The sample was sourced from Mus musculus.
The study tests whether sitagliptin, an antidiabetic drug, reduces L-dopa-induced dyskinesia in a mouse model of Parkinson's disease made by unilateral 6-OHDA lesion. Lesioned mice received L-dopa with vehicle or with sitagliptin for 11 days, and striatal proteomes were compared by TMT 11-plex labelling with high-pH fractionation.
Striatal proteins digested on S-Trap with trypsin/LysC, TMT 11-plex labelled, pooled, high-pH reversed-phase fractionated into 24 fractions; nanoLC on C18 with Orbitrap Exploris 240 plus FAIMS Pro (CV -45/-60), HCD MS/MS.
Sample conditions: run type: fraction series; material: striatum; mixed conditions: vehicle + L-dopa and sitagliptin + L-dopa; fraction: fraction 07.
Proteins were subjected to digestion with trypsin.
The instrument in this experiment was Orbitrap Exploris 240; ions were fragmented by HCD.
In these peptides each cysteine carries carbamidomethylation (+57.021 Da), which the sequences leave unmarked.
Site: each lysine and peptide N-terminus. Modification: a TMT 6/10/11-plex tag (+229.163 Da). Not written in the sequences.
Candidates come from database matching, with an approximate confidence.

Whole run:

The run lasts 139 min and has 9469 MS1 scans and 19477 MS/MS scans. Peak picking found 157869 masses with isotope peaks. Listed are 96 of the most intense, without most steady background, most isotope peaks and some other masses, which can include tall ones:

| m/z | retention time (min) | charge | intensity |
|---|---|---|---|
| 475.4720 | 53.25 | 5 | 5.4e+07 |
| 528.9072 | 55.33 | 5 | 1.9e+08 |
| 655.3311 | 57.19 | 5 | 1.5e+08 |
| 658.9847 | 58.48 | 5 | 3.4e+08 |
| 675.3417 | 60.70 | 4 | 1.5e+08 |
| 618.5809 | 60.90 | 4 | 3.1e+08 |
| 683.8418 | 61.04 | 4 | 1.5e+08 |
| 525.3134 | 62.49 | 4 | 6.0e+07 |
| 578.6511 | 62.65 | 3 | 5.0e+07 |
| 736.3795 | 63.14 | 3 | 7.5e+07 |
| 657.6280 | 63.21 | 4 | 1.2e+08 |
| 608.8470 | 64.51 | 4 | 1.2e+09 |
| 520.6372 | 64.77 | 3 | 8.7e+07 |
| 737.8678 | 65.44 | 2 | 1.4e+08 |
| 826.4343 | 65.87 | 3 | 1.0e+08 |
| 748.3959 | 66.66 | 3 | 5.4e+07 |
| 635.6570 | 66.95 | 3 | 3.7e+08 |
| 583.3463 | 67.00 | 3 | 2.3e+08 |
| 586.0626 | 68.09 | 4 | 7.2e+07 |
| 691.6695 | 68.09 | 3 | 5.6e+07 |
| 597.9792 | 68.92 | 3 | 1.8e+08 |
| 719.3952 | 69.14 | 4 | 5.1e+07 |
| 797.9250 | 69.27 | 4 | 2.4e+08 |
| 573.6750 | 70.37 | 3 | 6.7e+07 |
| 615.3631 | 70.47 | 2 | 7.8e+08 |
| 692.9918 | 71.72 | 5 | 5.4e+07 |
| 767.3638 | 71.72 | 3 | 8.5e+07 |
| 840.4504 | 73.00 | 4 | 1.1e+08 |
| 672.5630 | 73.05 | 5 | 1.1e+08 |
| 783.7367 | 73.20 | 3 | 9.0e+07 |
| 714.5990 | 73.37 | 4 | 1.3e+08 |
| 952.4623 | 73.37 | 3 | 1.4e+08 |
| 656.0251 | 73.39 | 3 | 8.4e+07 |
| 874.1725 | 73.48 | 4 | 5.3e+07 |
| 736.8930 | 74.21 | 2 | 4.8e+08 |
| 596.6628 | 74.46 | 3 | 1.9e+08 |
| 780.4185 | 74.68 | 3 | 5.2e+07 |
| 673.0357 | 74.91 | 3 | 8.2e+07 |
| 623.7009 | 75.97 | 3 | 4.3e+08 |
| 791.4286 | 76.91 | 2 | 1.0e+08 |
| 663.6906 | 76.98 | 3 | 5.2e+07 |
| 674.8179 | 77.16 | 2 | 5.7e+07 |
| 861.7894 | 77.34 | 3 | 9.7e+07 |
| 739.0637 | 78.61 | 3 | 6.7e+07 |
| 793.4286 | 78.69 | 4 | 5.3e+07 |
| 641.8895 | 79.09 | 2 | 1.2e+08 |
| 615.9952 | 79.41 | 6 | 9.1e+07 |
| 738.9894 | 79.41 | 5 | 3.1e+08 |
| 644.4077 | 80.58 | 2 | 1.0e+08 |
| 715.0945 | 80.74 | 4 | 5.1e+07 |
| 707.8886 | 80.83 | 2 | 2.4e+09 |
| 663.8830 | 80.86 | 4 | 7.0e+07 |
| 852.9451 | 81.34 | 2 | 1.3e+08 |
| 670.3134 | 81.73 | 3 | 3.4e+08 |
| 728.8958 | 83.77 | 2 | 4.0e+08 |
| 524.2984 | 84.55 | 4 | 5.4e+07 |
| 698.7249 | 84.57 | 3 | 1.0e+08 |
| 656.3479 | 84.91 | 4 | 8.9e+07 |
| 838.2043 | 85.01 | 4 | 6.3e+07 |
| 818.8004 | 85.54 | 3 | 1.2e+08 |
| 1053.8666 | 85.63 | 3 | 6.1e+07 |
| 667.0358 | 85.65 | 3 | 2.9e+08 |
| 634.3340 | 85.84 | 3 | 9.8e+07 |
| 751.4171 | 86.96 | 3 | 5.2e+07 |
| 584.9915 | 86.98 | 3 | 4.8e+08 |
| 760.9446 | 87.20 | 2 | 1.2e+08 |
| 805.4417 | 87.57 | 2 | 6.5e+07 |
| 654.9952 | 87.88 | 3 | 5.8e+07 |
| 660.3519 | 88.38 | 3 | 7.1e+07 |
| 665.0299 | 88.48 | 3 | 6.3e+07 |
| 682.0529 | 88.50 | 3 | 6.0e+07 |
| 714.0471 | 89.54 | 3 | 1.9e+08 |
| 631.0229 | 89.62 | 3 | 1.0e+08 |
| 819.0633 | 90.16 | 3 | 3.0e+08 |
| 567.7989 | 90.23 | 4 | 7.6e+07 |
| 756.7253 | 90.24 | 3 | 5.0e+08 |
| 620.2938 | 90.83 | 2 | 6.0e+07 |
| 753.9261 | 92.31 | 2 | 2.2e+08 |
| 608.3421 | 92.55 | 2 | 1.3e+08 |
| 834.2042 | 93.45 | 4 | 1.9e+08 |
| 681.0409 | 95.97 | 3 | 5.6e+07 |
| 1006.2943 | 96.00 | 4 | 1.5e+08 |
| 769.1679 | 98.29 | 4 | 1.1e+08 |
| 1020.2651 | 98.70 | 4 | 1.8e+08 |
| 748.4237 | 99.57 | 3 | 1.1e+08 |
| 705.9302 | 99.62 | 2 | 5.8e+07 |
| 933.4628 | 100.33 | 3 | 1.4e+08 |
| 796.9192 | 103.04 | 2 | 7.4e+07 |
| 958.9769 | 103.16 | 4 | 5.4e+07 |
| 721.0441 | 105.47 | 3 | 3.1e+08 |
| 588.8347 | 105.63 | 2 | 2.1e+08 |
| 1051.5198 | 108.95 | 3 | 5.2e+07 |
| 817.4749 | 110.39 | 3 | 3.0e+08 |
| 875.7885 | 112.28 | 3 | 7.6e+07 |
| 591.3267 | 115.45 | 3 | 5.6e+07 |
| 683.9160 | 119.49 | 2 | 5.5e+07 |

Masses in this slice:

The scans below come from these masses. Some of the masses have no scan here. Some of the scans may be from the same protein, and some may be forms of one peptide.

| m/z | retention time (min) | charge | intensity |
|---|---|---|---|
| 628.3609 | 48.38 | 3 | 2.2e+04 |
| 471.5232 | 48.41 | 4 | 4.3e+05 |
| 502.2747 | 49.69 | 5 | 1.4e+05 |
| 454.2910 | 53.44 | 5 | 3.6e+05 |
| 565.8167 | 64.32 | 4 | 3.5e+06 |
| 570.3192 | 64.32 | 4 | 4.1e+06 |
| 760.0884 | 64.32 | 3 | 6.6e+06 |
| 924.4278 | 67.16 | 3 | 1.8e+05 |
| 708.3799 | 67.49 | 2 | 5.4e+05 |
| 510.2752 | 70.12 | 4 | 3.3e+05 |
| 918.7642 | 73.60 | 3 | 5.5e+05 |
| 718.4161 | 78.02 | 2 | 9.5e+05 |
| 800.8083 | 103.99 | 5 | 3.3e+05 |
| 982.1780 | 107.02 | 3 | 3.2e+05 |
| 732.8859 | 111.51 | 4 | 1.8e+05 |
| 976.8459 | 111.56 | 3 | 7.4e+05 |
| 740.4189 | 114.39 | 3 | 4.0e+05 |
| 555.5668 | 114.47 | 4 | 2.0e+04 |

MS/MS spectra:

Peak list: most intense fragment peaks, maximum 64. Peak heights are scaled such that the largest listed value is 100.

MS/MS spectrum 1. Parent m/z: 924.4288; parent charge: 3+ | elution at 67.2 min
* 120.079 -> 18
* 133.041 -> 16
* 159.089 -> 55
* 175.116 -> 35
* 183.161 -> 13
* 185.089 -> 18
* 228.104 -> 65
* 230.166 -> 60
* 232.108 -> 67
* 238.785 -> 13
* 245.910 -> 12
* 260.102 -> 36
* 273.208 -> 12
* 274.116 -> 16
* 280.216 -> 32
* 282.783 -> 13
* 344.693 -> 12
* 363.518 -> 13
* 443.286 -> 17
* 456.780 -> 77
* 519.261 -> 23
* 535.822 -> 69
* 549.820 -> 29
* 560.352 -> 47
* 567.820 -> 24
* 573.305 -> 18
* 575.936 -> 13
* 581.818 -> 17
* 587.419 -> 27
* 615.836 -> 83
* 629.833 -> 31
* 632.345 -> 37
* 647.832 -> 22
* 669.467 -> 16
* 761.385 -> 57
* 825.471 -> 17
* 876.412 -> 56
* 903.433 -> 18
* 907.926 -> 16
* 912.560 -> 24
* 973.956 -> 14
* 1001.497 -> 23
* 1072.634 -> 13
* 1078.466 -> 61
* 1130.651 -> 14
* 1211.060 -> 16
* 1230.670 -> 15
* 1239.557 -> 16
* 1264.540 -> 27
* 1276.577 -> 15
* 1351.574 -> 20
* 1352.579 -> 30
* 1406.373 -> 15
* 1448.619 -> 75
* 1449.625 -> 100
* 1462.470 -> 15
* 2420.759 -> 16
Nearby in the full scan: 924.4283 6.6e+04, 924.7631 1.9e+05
Leading candidate: KM(ox)QNWCPSWSDDEIICAR at M+1
P(correct): 85%
Competing matches: KMQNW(ox)CPSWSDDEIICAR at M+1 (10%)
Identified fragments for the leading candidate: 175.116 y1, 519.261 y4, 632.345 y5, 761.385 y6, 876.412 y7, 1078.466 y9, 1264.540 y10, 1351.574 y11, 1448.619 y12, 587.419 b1, 581.818 b5(2+), 573.305 b5-17(2+), 133.041 immonium C(cam), 159.089 immonium W, 230.166 intact tag, 1352.579 y11 iso1, 1449.625 y12 iso1

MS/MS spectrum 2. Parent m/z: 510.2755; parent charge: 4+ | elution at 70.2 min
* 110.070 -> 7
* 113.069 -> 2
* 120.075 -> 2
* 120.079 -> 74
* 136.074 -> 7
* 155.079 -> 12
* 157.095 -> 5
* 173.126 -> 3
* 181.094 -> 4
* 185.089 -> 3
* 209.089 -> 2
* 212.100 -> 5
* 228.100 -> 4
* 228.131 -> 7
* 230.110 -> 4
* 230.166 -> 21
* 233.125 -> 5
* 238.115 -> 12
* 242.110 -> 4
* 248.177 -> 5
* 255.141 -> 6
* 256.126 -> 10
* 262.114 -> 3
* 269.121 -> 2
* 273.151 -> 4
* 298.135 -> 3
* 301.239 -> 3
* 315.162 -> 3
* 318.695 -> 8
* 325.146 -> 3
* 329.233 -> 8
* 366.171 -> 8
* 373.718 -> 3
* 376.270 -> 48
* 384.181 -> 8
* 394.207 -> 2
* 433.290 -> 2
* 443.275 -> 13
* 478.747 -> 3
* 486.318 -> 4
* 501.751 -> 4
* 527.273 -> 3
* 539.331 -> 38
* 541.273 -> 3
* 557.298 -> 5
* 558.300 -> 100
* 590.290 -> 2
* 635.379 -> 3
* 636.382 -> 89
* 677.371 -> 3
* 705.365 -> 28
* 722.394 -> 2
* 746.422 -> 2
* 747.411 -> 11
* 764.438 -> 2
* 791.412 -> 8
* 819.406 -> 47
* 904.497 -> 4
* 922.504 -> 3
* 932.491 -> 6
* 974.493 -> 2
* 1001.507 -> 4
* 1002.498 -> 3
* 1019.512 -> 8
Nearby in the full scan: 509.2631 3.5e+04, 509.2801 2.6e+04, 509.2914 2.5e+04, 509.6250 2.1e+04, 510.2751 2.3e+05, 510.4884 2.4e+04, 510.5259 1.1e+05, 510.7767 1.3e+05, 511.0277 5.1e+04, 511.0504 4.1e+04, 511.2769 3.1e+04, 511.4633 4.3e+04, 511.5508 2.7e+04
Leading candidate: VNDFNLSPGTQPYK
P(correct): 99%
Competing matches: none close
Identified fragments: 376.270 y1, 539.331 y2, 636.382 y3, 318.695 y3(2+), 764.438 y4, 922.504 y6, 329.233 b1, 443.275 b2, 558.300 b3, 705.365 b4, 819.406 b5, 932.491 b6, 1019.512 b7, 747.411 y4-17, 904.497 y6-18, 541.273 b3-17, 1001.507 b7-18, 1002.498 b7-17, 301.239 a1, 677.371 a4, 791.412 a5, 155.079 internal-PG, 157.095 internal-SP-28, 185.089 internal-SP, 212.100 internal-TQ-18, 228.131 internal-NL, 230.110 internal-TQ, 238.115 internal-PGT-18, 242.110 internal-SPG, 256.126 internal-PGT, 262.114 internal-FN, 315.162 internal-NLS, 384.181 internal-PGTQ, 120.079 immonium F, 136.074 immonium Y, 230.166 intact tag

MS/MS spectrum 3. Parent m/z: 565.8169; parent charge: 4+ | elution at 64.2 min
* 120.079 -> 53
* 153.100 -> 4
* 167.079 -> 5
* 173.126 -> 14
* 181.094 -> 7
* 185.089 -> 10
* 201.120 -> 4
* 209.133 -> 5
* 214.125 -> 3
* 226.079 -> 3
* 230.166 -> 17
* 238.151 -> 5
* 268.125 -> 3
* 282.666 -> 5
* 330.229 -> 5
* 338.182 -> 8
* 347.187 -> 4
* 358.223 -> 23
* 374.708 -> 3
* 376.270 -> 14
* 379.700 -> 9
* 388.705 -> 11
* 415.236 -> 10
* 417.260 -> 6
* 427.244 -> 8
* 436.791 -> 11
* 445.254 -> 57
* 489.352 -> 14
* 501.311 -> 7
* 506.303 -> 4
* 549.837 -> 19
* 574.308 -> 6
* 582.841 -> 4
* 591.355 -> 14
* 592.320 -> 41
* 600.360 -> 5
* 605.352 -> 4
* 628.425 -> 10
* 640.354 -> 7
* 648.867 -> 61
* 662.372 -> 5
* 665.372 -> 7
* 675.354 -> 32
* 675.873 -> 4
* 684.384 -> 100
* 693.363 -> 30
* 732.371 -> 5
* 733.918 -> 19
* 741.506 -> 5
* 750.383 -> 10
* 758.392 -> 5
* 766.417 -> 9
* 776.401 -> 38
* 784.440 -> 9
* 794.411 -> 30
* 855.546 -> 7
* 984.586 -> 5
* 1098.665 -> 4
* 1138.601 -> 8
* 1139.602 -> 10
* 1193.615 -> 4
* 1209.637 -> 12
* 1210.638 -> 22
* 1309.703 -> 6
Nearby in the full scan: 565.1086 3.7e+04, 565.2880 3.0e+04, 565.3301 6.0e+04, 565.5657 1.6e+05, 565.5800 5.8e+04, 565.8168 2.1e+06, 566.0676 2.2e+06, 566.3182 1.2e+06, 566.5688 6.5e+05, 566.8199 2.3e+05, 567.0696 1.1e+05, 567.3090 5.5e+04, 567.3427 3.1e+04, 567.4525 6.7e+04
Leading candidate: QSFTTVADT(-h2o)PENLRLK
P(correct): 65%
Competing matches: QSFTTVAD(-h2o)TPENLRLK (25%)
Identified fragments for the leading candidate: 376.270 y1, 489.352 y2, 436.791 y5(2+), 501.311 y6(2+), 1098.665 y7, 549.837 y7(2+), 591.355 y8(2+), 648.867 y9(2+), 684.384 y10(2+), 733.918 y11(2+), 784.440 y12(2+), 358.223 b1, 445.254 b2, 592.320 b3, 693.363 b4, 794.411 b5, 628.425 y3-17, 741.506 y4-17, 855.546 y5-17, 984.586 y6-17, 582.841 y8-17(2+), 640.354 y9-17(2+), 675.873 y10-17(2+), 427.244 b2-18, 574.308 b3-18, 675.354 b4-18, 776.401 b5-18, 330.229 a1, 417.260 a2, 665.372 a4, 766.417 a5, 153.100 internal-T(-h2o)P-28, 173.126 internal-TV-28, 181.094 internal-T(-h2o)P, 201.120 internal-TV, 120.079 immonium F, 230.166 intact tag

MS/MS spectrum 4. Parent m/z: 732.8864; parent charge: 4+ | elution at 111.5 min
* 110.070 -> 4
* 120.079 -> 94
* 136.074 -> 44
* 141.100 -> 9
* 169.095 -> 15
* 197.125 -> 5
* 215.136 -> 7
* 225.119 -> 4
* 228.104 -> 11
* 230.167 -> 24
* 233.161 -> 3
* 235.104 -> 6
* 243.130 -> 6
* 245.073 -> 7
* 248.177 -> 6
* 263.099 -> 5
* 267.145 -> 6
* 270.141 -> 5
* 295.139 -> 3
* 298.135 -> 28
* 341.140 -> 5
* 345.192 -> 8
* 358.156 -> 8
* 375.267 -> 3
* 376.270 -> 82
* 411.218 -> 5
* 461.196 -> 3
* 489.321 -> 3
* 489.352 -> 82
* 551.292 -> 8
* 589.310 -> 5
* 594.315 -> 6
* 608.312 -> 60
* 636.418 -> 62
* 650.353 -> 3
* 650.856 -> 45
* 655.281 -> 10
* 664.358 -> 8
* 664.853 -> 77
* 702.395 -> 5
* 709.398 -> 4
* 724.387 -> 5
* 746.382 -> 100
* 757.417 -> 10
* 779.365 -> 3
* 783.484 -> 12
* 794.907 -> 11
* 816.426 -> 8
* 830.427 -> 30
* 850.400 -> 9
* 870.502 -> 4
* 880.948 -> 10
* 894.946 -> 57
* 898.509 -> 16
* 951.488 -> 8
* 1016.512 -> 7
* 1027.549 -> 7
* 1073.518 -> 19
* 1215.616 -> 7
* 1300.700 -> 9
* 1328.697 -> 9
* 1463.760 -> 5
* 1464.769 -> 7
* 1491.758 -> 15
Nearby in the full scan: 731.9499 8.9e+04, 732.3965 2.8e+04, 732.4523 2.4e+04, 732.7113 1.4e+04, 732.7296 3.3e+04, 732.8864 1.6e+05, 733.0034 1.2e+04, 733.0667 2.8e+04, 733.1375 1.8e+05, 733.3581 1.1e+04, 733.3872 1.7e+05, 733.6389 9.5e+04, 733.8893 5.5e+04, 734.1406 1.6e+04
Leading candidate: DMIIRGGENIYPAELEDFFLK
P(correct): 99%
Competing matches: none close
Identified fragments: 376.270 y1, 489.352 y2, 636.418 y3, 783.484 y4, 898.509 y5, 1027.549 y6, 345.192 b1, 589.310 b3, 702.395 b4, 551.292 b8(2+), 1215.616 b9, 608.312 b9(2+), 1328.697 b10, 664.853 b10(2+), 1491.758 b11, 746.382 b11(2+), 794.907 b12(2+), 830.427 b13(2+), 894.946 b14(2+), 951.488 b15(2+), 1073.518 b17(2+), 1300.700 a10, 1463.760 a11, 141.100 internal-PA-28, 169.095 internal-PA, 215.136 internal-EL-28, 225.119 internal-EL-18, 235.104 internal-DF-28, 243.130 internal-EL, 245.073 internal-ED, 263.099 internal-DF, 267.145 internal-FF-28, 295.139 internal-FF, 298.135 internal-PAE, 358.156 internal-LED, 411.218 internal-PAEL, 461.196 internal-YPAE, 655.281 internal-PAELED, 120.079 immonium F, 136.074 immonium Y, 230.167 intact tag, 1464.769 a11 iso1

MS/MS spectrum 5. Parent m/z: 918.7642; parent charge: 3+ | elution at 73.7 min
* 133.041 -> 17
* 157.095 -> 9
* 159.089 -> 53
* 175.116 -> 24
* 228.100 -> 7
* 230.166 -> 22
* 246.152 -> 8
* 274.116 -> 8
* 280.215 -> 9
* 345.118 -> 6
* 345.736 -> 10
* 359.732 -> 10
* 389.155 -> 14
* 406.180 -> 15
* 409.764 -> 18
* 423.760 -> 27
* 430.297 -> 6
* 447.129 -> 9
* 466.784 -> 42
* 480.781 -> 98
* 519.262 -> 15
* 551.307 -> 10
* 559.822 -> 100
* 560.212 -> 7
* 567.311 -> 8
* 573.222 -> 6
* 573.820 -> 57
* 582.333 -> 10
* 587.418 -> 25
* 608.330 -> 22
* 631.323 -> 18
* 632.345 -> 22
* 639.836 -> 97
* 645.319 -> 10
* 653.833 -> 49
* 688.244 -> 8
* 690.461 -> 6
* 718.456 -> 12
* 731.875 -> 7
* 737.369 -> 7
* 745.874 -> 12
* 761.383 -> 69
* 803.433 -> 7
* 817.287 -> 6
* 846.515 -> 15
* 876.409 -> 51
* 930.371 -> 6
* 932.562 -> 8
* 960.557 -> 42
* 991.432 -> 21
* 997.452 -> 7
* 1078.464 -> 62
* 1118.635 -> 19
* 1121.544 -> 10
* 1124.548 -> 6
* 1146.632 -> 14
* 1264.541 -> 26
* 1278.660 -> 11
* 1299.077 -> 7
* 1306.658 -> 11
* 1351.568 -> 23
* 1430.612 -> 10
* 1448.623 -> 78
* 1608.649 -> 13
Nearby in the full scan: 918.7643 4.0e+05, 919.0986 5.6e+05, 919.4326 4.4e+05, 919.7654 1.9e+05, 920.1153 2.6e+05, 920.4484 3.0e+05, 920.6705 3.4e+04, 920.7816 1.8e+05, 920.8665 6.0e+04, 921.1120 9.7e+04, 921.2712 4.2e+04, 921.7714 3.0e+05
Leading candidate: KMQNWCPSWSDDEIICAR
P(correct): 99%
Competing matches: none close
Identified fragments: 175.116 y1, 246.152 y2, 406.180 y3, 519.262 y4, 632.345 y5, 761.383 y6, 876.409 y7, 991.432 y8, 1078.464 y9, 1264.541 y10, 1351.568 y11, 1448.623 y12, 1608.649 y13, 587.418 b1, 718.456 b2, 359.732 b2(2+), 846.515 b3, 423.760 b3(2+), 960.557 b4, 480.781 b4(2+), 1146.632 b5, 573.820 b5(2+), 1306.658 b6, 653.833 b6(2+), 745.874 b8(2+), 997.452 b12(2+), 389.155 y3-17, 1430.612 y12-18, 645.319 b6-17(2+), 690.461 a2, 932.562 a4, 1118.635 a5, 1278.660 a6, 274.116 internal-SW, 345.118 internal-CPS, 447.129 internal-SDDE, 573.222 internal-PSWSD, 688.244 internal-PSWSDD, 133.041 immonium C(cam), 159.089 immonium W, 230.166 intact tag

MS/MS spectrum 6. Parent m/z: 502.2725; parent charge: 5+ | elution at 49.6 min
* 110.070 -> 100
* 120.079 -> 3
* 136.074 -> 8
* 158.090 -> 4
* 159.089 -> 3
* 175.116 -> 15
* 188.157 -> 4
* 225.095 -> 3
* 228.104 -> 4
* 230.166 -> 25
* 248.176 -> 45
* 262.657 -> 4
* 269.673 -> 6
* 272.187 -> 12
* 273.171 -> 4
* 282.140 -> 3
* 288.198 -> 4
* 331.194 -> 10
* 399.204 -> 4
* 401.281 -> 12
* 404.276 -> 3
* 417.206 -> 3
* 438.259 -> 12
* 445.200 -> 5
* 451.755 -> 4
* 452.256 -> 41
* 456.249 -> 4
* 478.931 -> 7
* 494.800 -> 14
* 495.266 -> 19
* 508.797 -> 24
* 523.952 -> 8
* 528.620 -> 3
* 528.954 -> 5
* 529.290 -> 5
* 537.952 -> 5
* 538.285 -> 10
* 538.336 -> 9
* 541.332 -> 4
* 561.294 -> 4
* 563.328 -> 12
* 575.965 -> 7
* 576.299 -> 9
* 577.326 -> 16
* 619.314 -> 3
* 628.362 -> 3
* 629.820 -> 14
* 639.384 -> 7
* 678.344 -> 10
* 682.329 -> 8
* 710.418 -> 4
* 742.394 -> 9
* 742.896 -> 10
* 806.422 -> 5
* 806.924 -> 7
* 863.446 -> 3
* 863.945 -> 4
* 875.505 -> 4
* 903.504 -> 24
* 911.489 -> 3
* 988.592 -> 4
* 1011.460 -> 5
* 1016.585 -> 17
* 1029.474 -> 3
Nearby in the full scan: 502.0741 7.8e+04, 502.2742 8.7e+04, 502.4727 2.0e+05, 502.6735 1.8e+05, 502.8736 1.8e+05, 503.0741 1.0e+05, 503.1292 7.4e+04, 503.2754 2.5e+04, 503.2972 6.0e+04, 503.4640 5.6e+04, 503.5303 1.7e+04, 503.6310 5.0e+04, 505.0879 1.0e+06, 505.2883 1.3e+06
Leading candidate: not identified

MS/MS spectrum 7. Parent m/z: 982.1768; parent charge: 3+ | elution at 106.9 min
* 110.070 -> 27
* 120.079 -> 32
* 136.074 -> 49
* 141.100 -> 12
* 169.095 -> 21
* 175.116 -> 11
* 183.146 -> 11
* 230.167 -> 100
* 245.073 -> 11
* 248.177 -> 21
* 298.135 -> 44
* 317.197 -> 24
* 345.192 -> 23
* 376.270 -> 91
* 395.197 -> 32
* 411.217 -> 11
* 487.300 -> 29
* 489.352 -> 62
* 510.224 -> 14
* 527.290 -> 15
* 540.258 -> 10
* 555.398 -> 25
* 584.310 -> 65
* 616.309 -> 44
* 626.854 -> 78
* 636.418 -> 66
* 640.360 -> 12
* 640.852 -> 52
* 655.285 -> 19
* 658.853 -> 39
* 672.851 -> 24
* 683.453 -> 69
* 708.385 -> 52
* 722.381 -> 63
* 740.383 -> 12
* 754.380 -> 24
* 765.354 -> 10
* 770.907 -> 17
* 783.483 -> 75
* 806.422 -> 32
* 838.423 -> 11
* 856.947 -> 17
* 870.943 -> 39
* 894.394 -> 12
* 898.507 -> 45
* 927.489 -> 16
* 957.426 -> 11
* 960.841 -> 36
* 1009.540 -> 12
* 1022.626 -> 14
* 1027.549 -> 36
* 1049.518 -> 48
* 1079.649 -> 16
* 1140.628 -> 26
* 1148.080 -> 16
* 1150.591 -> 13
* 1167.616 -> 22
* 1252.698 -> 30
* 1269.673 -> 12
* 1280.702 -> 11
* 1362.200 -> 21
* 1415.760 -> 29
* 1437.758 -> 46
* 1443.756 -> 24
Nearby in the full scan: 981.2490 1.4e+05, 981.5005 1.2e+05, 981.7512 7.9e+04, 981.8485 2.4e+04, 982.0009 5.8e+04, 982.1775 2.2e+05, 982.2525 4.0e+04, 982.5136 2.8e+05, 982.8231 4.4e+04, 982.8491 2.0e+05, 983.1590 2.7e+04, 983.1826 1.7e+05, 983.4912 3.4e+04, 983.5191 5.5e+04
Against scan 4, this peptide measures about 15.99 Da heavier. Recurring here: scan 4's b1, y1, y2, y3, y4, y5 and y6. Shifted by that mass, divided by the ion's charge: that scan's b9(2+) to 616.309, b10(2+) to 672.851, b11(2+) to 754.380, b13(2+) to 838.423.
Leading candidate: DM(ox)IIRGGENIYPAELEDFFLK
P(correct): 99%
Competing matches: none close
Identified fragments: 376.270 y1, 489.352 y2, 636.418 y3, 783.483 y4, 898.507 y5, 1027.549 y6, 1140.628 y7, 1269.673 y8, 1437.758 y10, 345.192 b1, 616.309 b9(2+), 672.851 b10(2+), 754.380 b11(2+), 838.423 b13(2+), 1009.540 y6-18, 1167.616 b9-64, 1280.702 b10-64, 1443.756 b11-64, 317.197 a1, 960.841 precursor-64(3+), 298.135 internal-PAE, 411.217 internal-PAEL, 540.258 internal-PAELE, 655.285 internal-PAELED, 120.079 immonium F, 136.074 immonium Y, 230.167 intact tag

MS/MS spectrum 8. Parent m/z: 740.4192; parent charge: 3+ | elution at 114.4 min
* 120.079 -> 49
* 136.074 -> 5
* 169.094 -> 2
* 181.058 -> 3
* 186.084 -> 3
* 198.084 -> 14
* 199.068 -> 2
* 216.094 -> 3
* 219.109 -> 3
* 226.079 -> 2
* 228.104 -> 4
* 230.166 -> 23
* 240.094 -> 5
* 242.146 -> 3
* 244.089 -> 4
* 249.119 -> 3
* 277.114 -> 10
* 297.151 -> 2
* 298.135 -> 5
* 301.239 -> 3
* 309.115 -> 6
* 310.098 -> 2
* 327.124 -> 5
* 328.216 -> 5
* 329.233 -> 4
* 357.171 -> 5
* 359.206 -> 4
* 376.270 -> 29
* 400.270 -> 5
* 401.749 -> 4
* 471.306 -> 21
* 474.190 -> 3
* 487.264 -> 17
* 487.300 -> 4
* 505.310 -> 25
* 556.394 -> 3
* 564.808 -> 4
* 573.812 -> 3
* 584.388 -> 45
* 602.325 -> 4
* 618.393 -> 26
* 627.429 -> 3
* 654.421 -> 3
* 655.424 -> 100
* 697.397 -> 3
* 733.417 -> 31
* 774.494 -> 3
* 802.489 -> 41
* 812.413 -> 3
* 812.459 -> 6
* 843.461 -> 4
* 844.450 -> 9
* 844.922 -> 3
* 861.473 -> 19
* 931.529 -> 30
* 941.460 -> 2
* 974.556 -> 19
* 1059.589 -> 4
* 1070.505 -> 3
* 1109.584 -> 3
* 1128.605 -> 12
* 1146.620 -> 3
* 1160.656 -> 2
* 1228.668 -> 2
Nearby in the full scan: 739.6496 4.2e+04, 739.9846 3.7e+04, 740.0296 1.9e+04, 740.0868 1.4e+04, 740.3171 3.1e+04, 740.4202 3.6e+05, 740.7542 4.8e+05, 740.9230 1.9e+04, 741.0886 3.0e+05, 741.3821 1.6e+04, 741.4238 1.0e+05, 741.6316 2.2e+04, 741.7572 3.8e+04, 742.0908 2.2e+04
Leading candidate: VAALAFEQSVLQDLEK
P(correct): 99%
Competing matches: none close
Identified fragments: 376.270 y1, 505.310 y2, 618.393 y3, 733.417 y4, 861.473 y5, 974.556 y6, 1160.656 y8, 329.233 b1, 400.270 b2, 471.306 b3, 584.388 b4, 655.424 b5, 802.489 b6, 931.529 b7, 1059.589 b8, 1146.620 b9, 487.300 y2-18, 843.461 y5-18, 844.450 y5-17, 1128.605 b9-18, 1228.668 b10-17, 301.239 a1, 556.394 a4, 627.429 a5, 774.494 a6, 198.084 internal-QS-18, 216.094 internal-QS, 219.109 internal-AF, 242.146 internal-LQ, 244.089 internal-QD, 249.119 internal-FE-28, 277.114 internal-FE, 357.171 internal-LQD, 120.079 immonium F, 230.166 intact tag

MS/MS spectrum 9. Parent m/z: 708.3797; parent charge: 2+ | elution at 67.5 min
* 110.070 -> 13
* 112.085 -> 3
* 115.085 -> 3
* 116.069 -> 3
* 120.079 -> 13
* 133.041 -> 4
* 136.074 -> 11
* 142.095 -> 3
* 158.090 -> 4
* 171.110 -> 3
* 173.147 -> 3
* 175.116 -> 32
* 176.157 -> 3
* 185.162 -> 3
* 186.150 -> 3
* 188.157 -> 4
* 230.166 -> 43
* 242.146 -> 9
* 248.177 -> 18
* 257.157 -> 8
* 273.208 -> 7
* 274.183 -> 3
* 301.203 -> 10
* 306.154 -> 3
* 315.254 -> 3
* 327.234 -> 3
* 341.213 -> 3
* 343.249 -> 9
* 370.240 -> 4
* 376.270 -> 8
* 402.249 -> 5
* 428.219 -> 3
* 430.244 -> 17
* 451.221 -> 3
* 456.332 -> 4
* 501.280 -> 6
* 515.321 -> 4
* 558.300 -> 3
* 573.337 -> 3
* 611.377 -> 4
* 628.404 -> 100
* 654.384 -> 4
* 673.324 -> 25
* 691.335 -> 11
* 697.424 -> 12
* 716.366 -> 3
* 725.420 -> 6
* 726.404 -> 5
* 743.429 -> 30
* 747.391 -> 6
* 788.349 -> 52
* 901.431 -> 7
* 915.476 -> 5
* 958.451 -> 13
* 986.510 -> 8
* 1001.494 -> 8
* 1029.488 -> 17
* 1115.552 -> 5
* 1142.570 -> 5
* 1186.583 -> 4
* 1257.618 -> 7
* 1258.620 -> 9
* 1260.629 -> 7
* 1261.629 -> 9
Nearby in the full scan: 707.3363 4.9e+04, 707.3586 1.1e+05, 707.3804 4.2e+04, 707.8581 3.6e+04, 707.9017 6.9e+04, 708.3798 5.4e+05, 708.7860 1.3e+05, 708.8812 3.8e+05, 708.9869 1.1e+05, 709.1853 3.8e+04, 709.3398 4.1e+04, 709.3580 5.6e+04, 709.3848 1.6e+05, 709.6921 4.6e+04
Leading candidate: AEAGDN(deam)LGALVR
P(correct): 99%
Competing matches: none close
Identified fragments: 175.116 y1, 274.183 y2, 515.321 y5, 628.404 y6, 743.429 y7, 915.476 y9, 986.510 y10, 1115.552 y11, 301.203 b1, 430.244 b2, 501.280 b3, 558.300 b4, 673.324 b5, 788.349 b6, 901.431 b7, 958.451 b8, 1029.488 b9, 1142.570 b10, 158.090 y1-17, 257.157 y2-17, 370.240 y3-17, 611.377 y6-17, 726.404 y7-17, 273.208 a1, 402.249 a2, 1001.494 a9, 171.110 internal-LG, 242.146 internal-LGA, 341.213 internal-GALV, 112.085 immonium R-17, 230.166 intact tag

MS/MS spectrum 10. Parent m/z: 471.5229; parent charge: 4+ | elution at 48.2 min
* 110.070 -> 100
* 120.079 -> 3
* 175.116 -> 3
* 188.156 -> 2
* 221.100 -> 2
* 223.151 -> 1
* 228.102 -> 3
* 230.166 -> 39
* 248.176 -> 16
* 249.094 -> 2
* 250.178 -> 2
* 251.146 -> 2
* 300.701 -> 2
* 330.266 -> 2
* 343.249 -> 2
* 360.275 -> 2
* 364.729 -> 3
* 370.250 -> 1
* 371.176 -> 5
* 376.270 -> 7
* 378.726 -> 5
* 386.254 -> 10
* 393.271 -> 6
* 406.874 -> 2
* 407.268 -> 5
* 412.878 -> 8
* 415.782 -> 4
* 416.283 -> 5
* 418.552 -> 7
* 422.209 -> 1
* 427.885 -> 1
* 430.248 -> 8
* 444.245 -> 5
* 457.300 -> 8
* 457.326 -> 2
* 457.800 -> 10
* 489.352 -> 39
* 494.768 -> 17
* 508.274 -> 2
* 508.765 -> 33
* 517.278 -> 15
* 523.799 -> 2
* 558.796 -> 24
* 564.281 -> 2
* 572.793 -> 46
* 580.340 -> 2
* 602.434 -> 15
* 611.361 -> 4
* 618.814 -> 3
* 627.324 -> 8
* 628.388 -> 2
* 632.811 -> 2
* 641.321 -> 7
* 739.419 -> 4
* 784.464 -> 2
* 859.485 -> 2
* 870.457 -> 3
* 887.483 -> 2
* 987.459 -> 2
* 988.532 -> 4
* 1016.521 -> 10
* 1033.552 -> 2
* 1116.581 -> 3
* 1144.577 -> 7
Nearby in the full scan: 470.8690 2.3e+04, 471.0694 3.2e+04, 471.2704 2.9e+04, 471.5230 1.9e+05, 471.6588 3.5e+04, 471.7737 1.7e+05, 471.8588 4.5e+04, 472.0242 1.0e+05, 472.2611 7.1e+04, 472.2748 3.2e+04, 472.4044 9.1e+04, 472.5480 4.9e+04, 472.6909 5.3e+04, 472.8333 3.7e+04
Leading candidate: LREQMEQHLKL
P(correct): 99%
Competing matches: none close
Identified fragments: 489.352 y2, 602.434 y3, 370.250 y4(2+), 343.249 b1, 250.178 b2(2+), 628.388 b3, 378.726 b4(2+), 887.483 b5, 444.245 b5(2+), 1016.521 b6, 508.765 b6(2+), 1144.577 b7, 572.793 b7(2+), 641.321 b8(2+), 427.885 b8(3+), 611.361 b3-17, 739.419 b4-17, 870.457 b5-17, 564.281 b7-17(2+), 632.811 b8-17(2+), 859.485 a5, 988.532 a6, 1116.581 a7, 223.151 internal-HL-28, 251.146 internal-HL, 110.070 immonium H, 230.166 intact tag

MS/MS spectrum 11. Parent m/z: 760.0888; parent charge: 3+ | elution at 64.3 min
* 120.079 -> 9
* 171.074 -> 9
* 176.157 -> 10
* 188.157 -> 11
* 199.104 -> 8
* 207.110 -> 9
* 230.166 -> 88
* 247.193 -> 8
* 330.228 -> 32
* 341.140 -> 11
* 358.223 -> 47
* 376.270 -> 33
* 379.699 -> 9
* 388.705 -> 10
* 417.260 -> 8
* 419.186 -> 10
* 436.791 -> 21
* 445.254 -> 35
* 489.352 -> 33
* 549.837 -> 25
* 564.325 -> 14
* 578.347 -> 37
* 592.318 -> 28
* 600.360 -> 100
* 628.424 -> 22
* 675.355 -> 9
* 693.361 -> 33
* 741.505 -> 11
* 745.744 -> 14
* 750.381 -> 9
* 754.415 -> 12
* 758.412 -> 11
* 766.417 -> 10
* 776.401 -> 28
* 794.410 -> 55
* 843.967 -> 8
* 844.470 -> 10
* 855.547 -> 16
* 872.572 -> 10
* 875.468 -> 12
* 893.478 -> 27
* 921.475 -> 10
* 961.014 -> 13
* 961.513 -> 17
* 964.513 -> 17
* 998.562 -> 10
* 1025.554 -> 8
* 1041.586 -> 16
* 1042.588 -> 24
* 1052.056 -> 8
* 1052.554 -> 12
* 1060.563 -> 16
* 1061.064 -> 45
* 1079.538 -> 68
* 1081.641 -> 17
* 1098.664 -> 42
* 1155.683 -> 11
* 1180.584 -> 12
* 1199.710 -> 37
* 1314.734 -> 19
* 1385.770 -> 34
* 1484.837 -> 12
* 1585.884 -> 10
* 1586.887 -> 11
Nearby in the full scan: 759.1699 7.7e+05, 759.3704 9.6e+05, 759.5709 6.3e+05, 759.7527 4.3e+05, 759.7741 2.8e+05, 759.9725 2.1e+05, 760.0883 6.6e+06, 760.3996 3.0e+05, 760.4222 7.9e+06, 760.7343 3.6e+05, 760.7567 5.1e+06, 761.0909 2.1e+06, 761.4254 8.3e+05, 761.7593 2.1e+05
Leading candidate: QSFTTVADTPENLRLK
P(correct): 99%
Competing matches: none close
Identified fragments: 376.270 y1, 489.352 y2, 872.572 y5, 436.791 y5(2+), 1098.664 y7, 549.837 y7(2+), 1199.710 y8, 600.360 y8(2+), 1314.734 y9, 1385.770 y10, 1484.837 y11, 1585.884 y12, 843.967 y13(2+), 961.014 y15(2+), 358.223 b1, 445.254 b2, 592.318 b3, 693.361 b4, 794.410 b5, 893.478 b6, 964.513 b7, 1079.538 b8, 1180.584 b9, 628.424 y3-17, 741.505 y4-17, 855.547 y5-17, 1081.641 y7-17, 675.355 b4-18, 776.401 b5-18, 875.468 b6-18, 330.228 a1, 417.260 a2, 564.325 a3, 766.417 a5, 754.415 precursor-17(3+), 199.104 internal-TP, 341.140 internal-PEN, 120.079 immonium F, 230.166 intact tag, 844.470 y13(2+) iso1, 961.513 y15(2+) iso1, 1586.887 y12 iso1

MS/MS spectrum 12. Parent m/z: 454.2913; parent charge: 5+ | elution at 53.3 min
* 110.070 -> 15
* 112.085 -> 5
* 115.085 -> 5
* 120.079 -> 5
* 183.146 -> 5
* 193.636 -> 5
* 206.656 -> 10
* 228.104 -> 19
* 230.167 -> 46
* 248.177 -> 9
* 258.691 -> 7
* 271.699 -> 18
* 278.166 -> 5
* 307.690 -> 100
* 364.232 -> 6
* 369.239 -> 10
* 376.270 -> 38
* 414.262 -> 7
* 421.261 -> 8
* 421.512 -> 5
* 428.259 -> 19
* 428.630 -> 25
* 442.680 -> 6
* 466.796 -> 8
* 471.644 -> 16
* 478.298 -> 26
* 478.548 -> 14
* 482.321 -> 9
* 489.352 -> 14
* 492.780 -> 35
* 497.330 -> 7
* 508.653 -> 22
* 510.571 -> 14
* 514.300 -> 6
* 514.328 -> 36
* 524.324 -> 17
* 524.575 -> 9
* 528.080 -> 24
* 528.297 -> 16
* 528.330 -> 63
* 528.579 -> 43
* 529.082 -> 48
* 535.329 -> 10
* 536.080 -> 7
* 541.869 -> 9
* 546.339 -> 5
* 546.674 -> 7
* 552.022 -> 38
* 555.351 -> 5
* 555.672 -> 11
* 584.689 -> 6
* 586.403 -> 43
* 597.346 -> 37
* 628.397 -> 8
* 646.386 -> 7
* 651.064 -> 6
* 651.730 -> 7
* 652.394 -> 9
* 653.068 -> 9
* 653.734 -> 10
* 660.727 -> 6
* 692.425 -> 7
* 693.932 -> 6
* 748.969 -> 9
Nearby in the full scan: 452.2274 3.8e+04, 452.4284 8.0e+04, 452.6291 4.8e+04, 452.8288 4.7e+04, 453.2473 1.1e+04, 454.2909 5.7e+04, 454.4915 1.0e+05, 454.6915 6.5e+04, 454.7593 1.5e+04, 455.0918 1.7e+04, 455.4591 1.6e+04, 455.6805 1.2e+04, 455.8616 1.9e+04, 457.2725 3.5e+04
Leading candidate: RLDIQEALKRPIK
P(correct): 99%
Competing matches: none close
Identified fragments: 376.270 y1, 489.352 y2, 586.403 y3, 428.630 y7(3+), 471.644 y8(3+), 514.328 y9(3+), 552.022 y10(3+), 193.636 b1(2+), 307.690 b3(2+), 364.232 b4(2+), 428.259 b5(2+), 492.780 b6(2+), 528.297 b7(2+), 541.869 y5-17(2+), 482.321 b2-17, 597.346 b3-17, 112.085 immonium R-17, 230.167 intact tag

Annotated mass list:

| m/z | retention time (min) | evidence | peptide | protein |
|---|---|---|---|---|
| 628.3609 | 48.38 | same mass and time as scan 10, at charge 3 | LREQMEQHLKL | Acsf2 |
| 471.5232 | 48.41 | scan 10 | LREQMEQHLKL | Acsf2 |
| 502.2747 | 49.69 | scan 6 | no label | - |
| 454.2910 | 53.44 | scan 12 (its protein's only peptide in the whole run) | RLDIQEALKRPIK | Smarcd1 (rests on one peptide) |
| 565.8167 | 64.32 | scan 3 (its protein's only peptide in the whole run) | QSFTTVADT(-h2o)PENLRLK (site uncertain) | Nebl (rests on one peptide) |
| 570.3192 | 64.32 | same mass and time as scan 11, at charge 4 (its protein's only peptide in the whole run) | QSFTTVADTPENLRLK | Nebl (rests on one peptide) |
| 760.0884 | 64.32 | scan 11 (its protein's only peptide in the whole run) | QSFTTVADTPENLRLK | Nebl (rests on one peptide) |
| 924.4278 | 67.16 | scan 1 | KM(ox)QNWCPSWSDDEIICAR at M+1 (site uncertain) | Eif2a |
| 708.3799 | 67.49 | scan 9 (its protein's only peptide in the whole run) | AEAGDN(deam)LGALVR | Tufm (rests on one peptide) |
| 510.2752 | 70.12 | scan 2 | VNDFNLSPGTQPYK | Eif2a |
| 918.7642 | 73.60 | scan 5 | KMQNWCPSWSDDEIICAR | Eif2a |
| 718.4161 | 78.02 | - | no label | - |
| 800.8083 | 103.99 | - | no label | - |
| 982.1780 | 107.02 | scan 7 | DM(ox)IIRGGENIYPAELEDFFLK | Acsf2 |
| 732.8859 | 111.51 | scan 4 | DMIIRGGENIYPAELEDFFLK | Acsf2 |
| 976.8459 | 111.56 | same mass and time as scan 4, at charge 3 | DMIIRGGENIYPAELEDFFLK | Acsf2 |
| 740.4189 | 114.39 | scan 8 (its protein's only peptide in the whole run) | VAALAFEQSVLQDLEK | Rab36 (rests on one peptide) |
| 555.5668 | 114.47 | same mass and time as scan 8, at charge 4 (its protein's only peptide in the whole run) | VAALAFEQSVLQDLEK | Rab36 (rests on one peptide) |

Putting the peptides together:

- Scans 1, 2 and 5: 2 peptides of Eukaryotic translation initiation factor 2A (Eif2a, Q8BJW6). These scans cover residues 127-144 and 170-183 of its 581 residues.
- Scans 4, 7 and 10: 2 peptides of Medium-chain acyl-CoA ligase ACSF2, mitochondrial (Acsf2, Q8VCW8). These scans cover residues 511-531 and 605-615 of its 615 residues.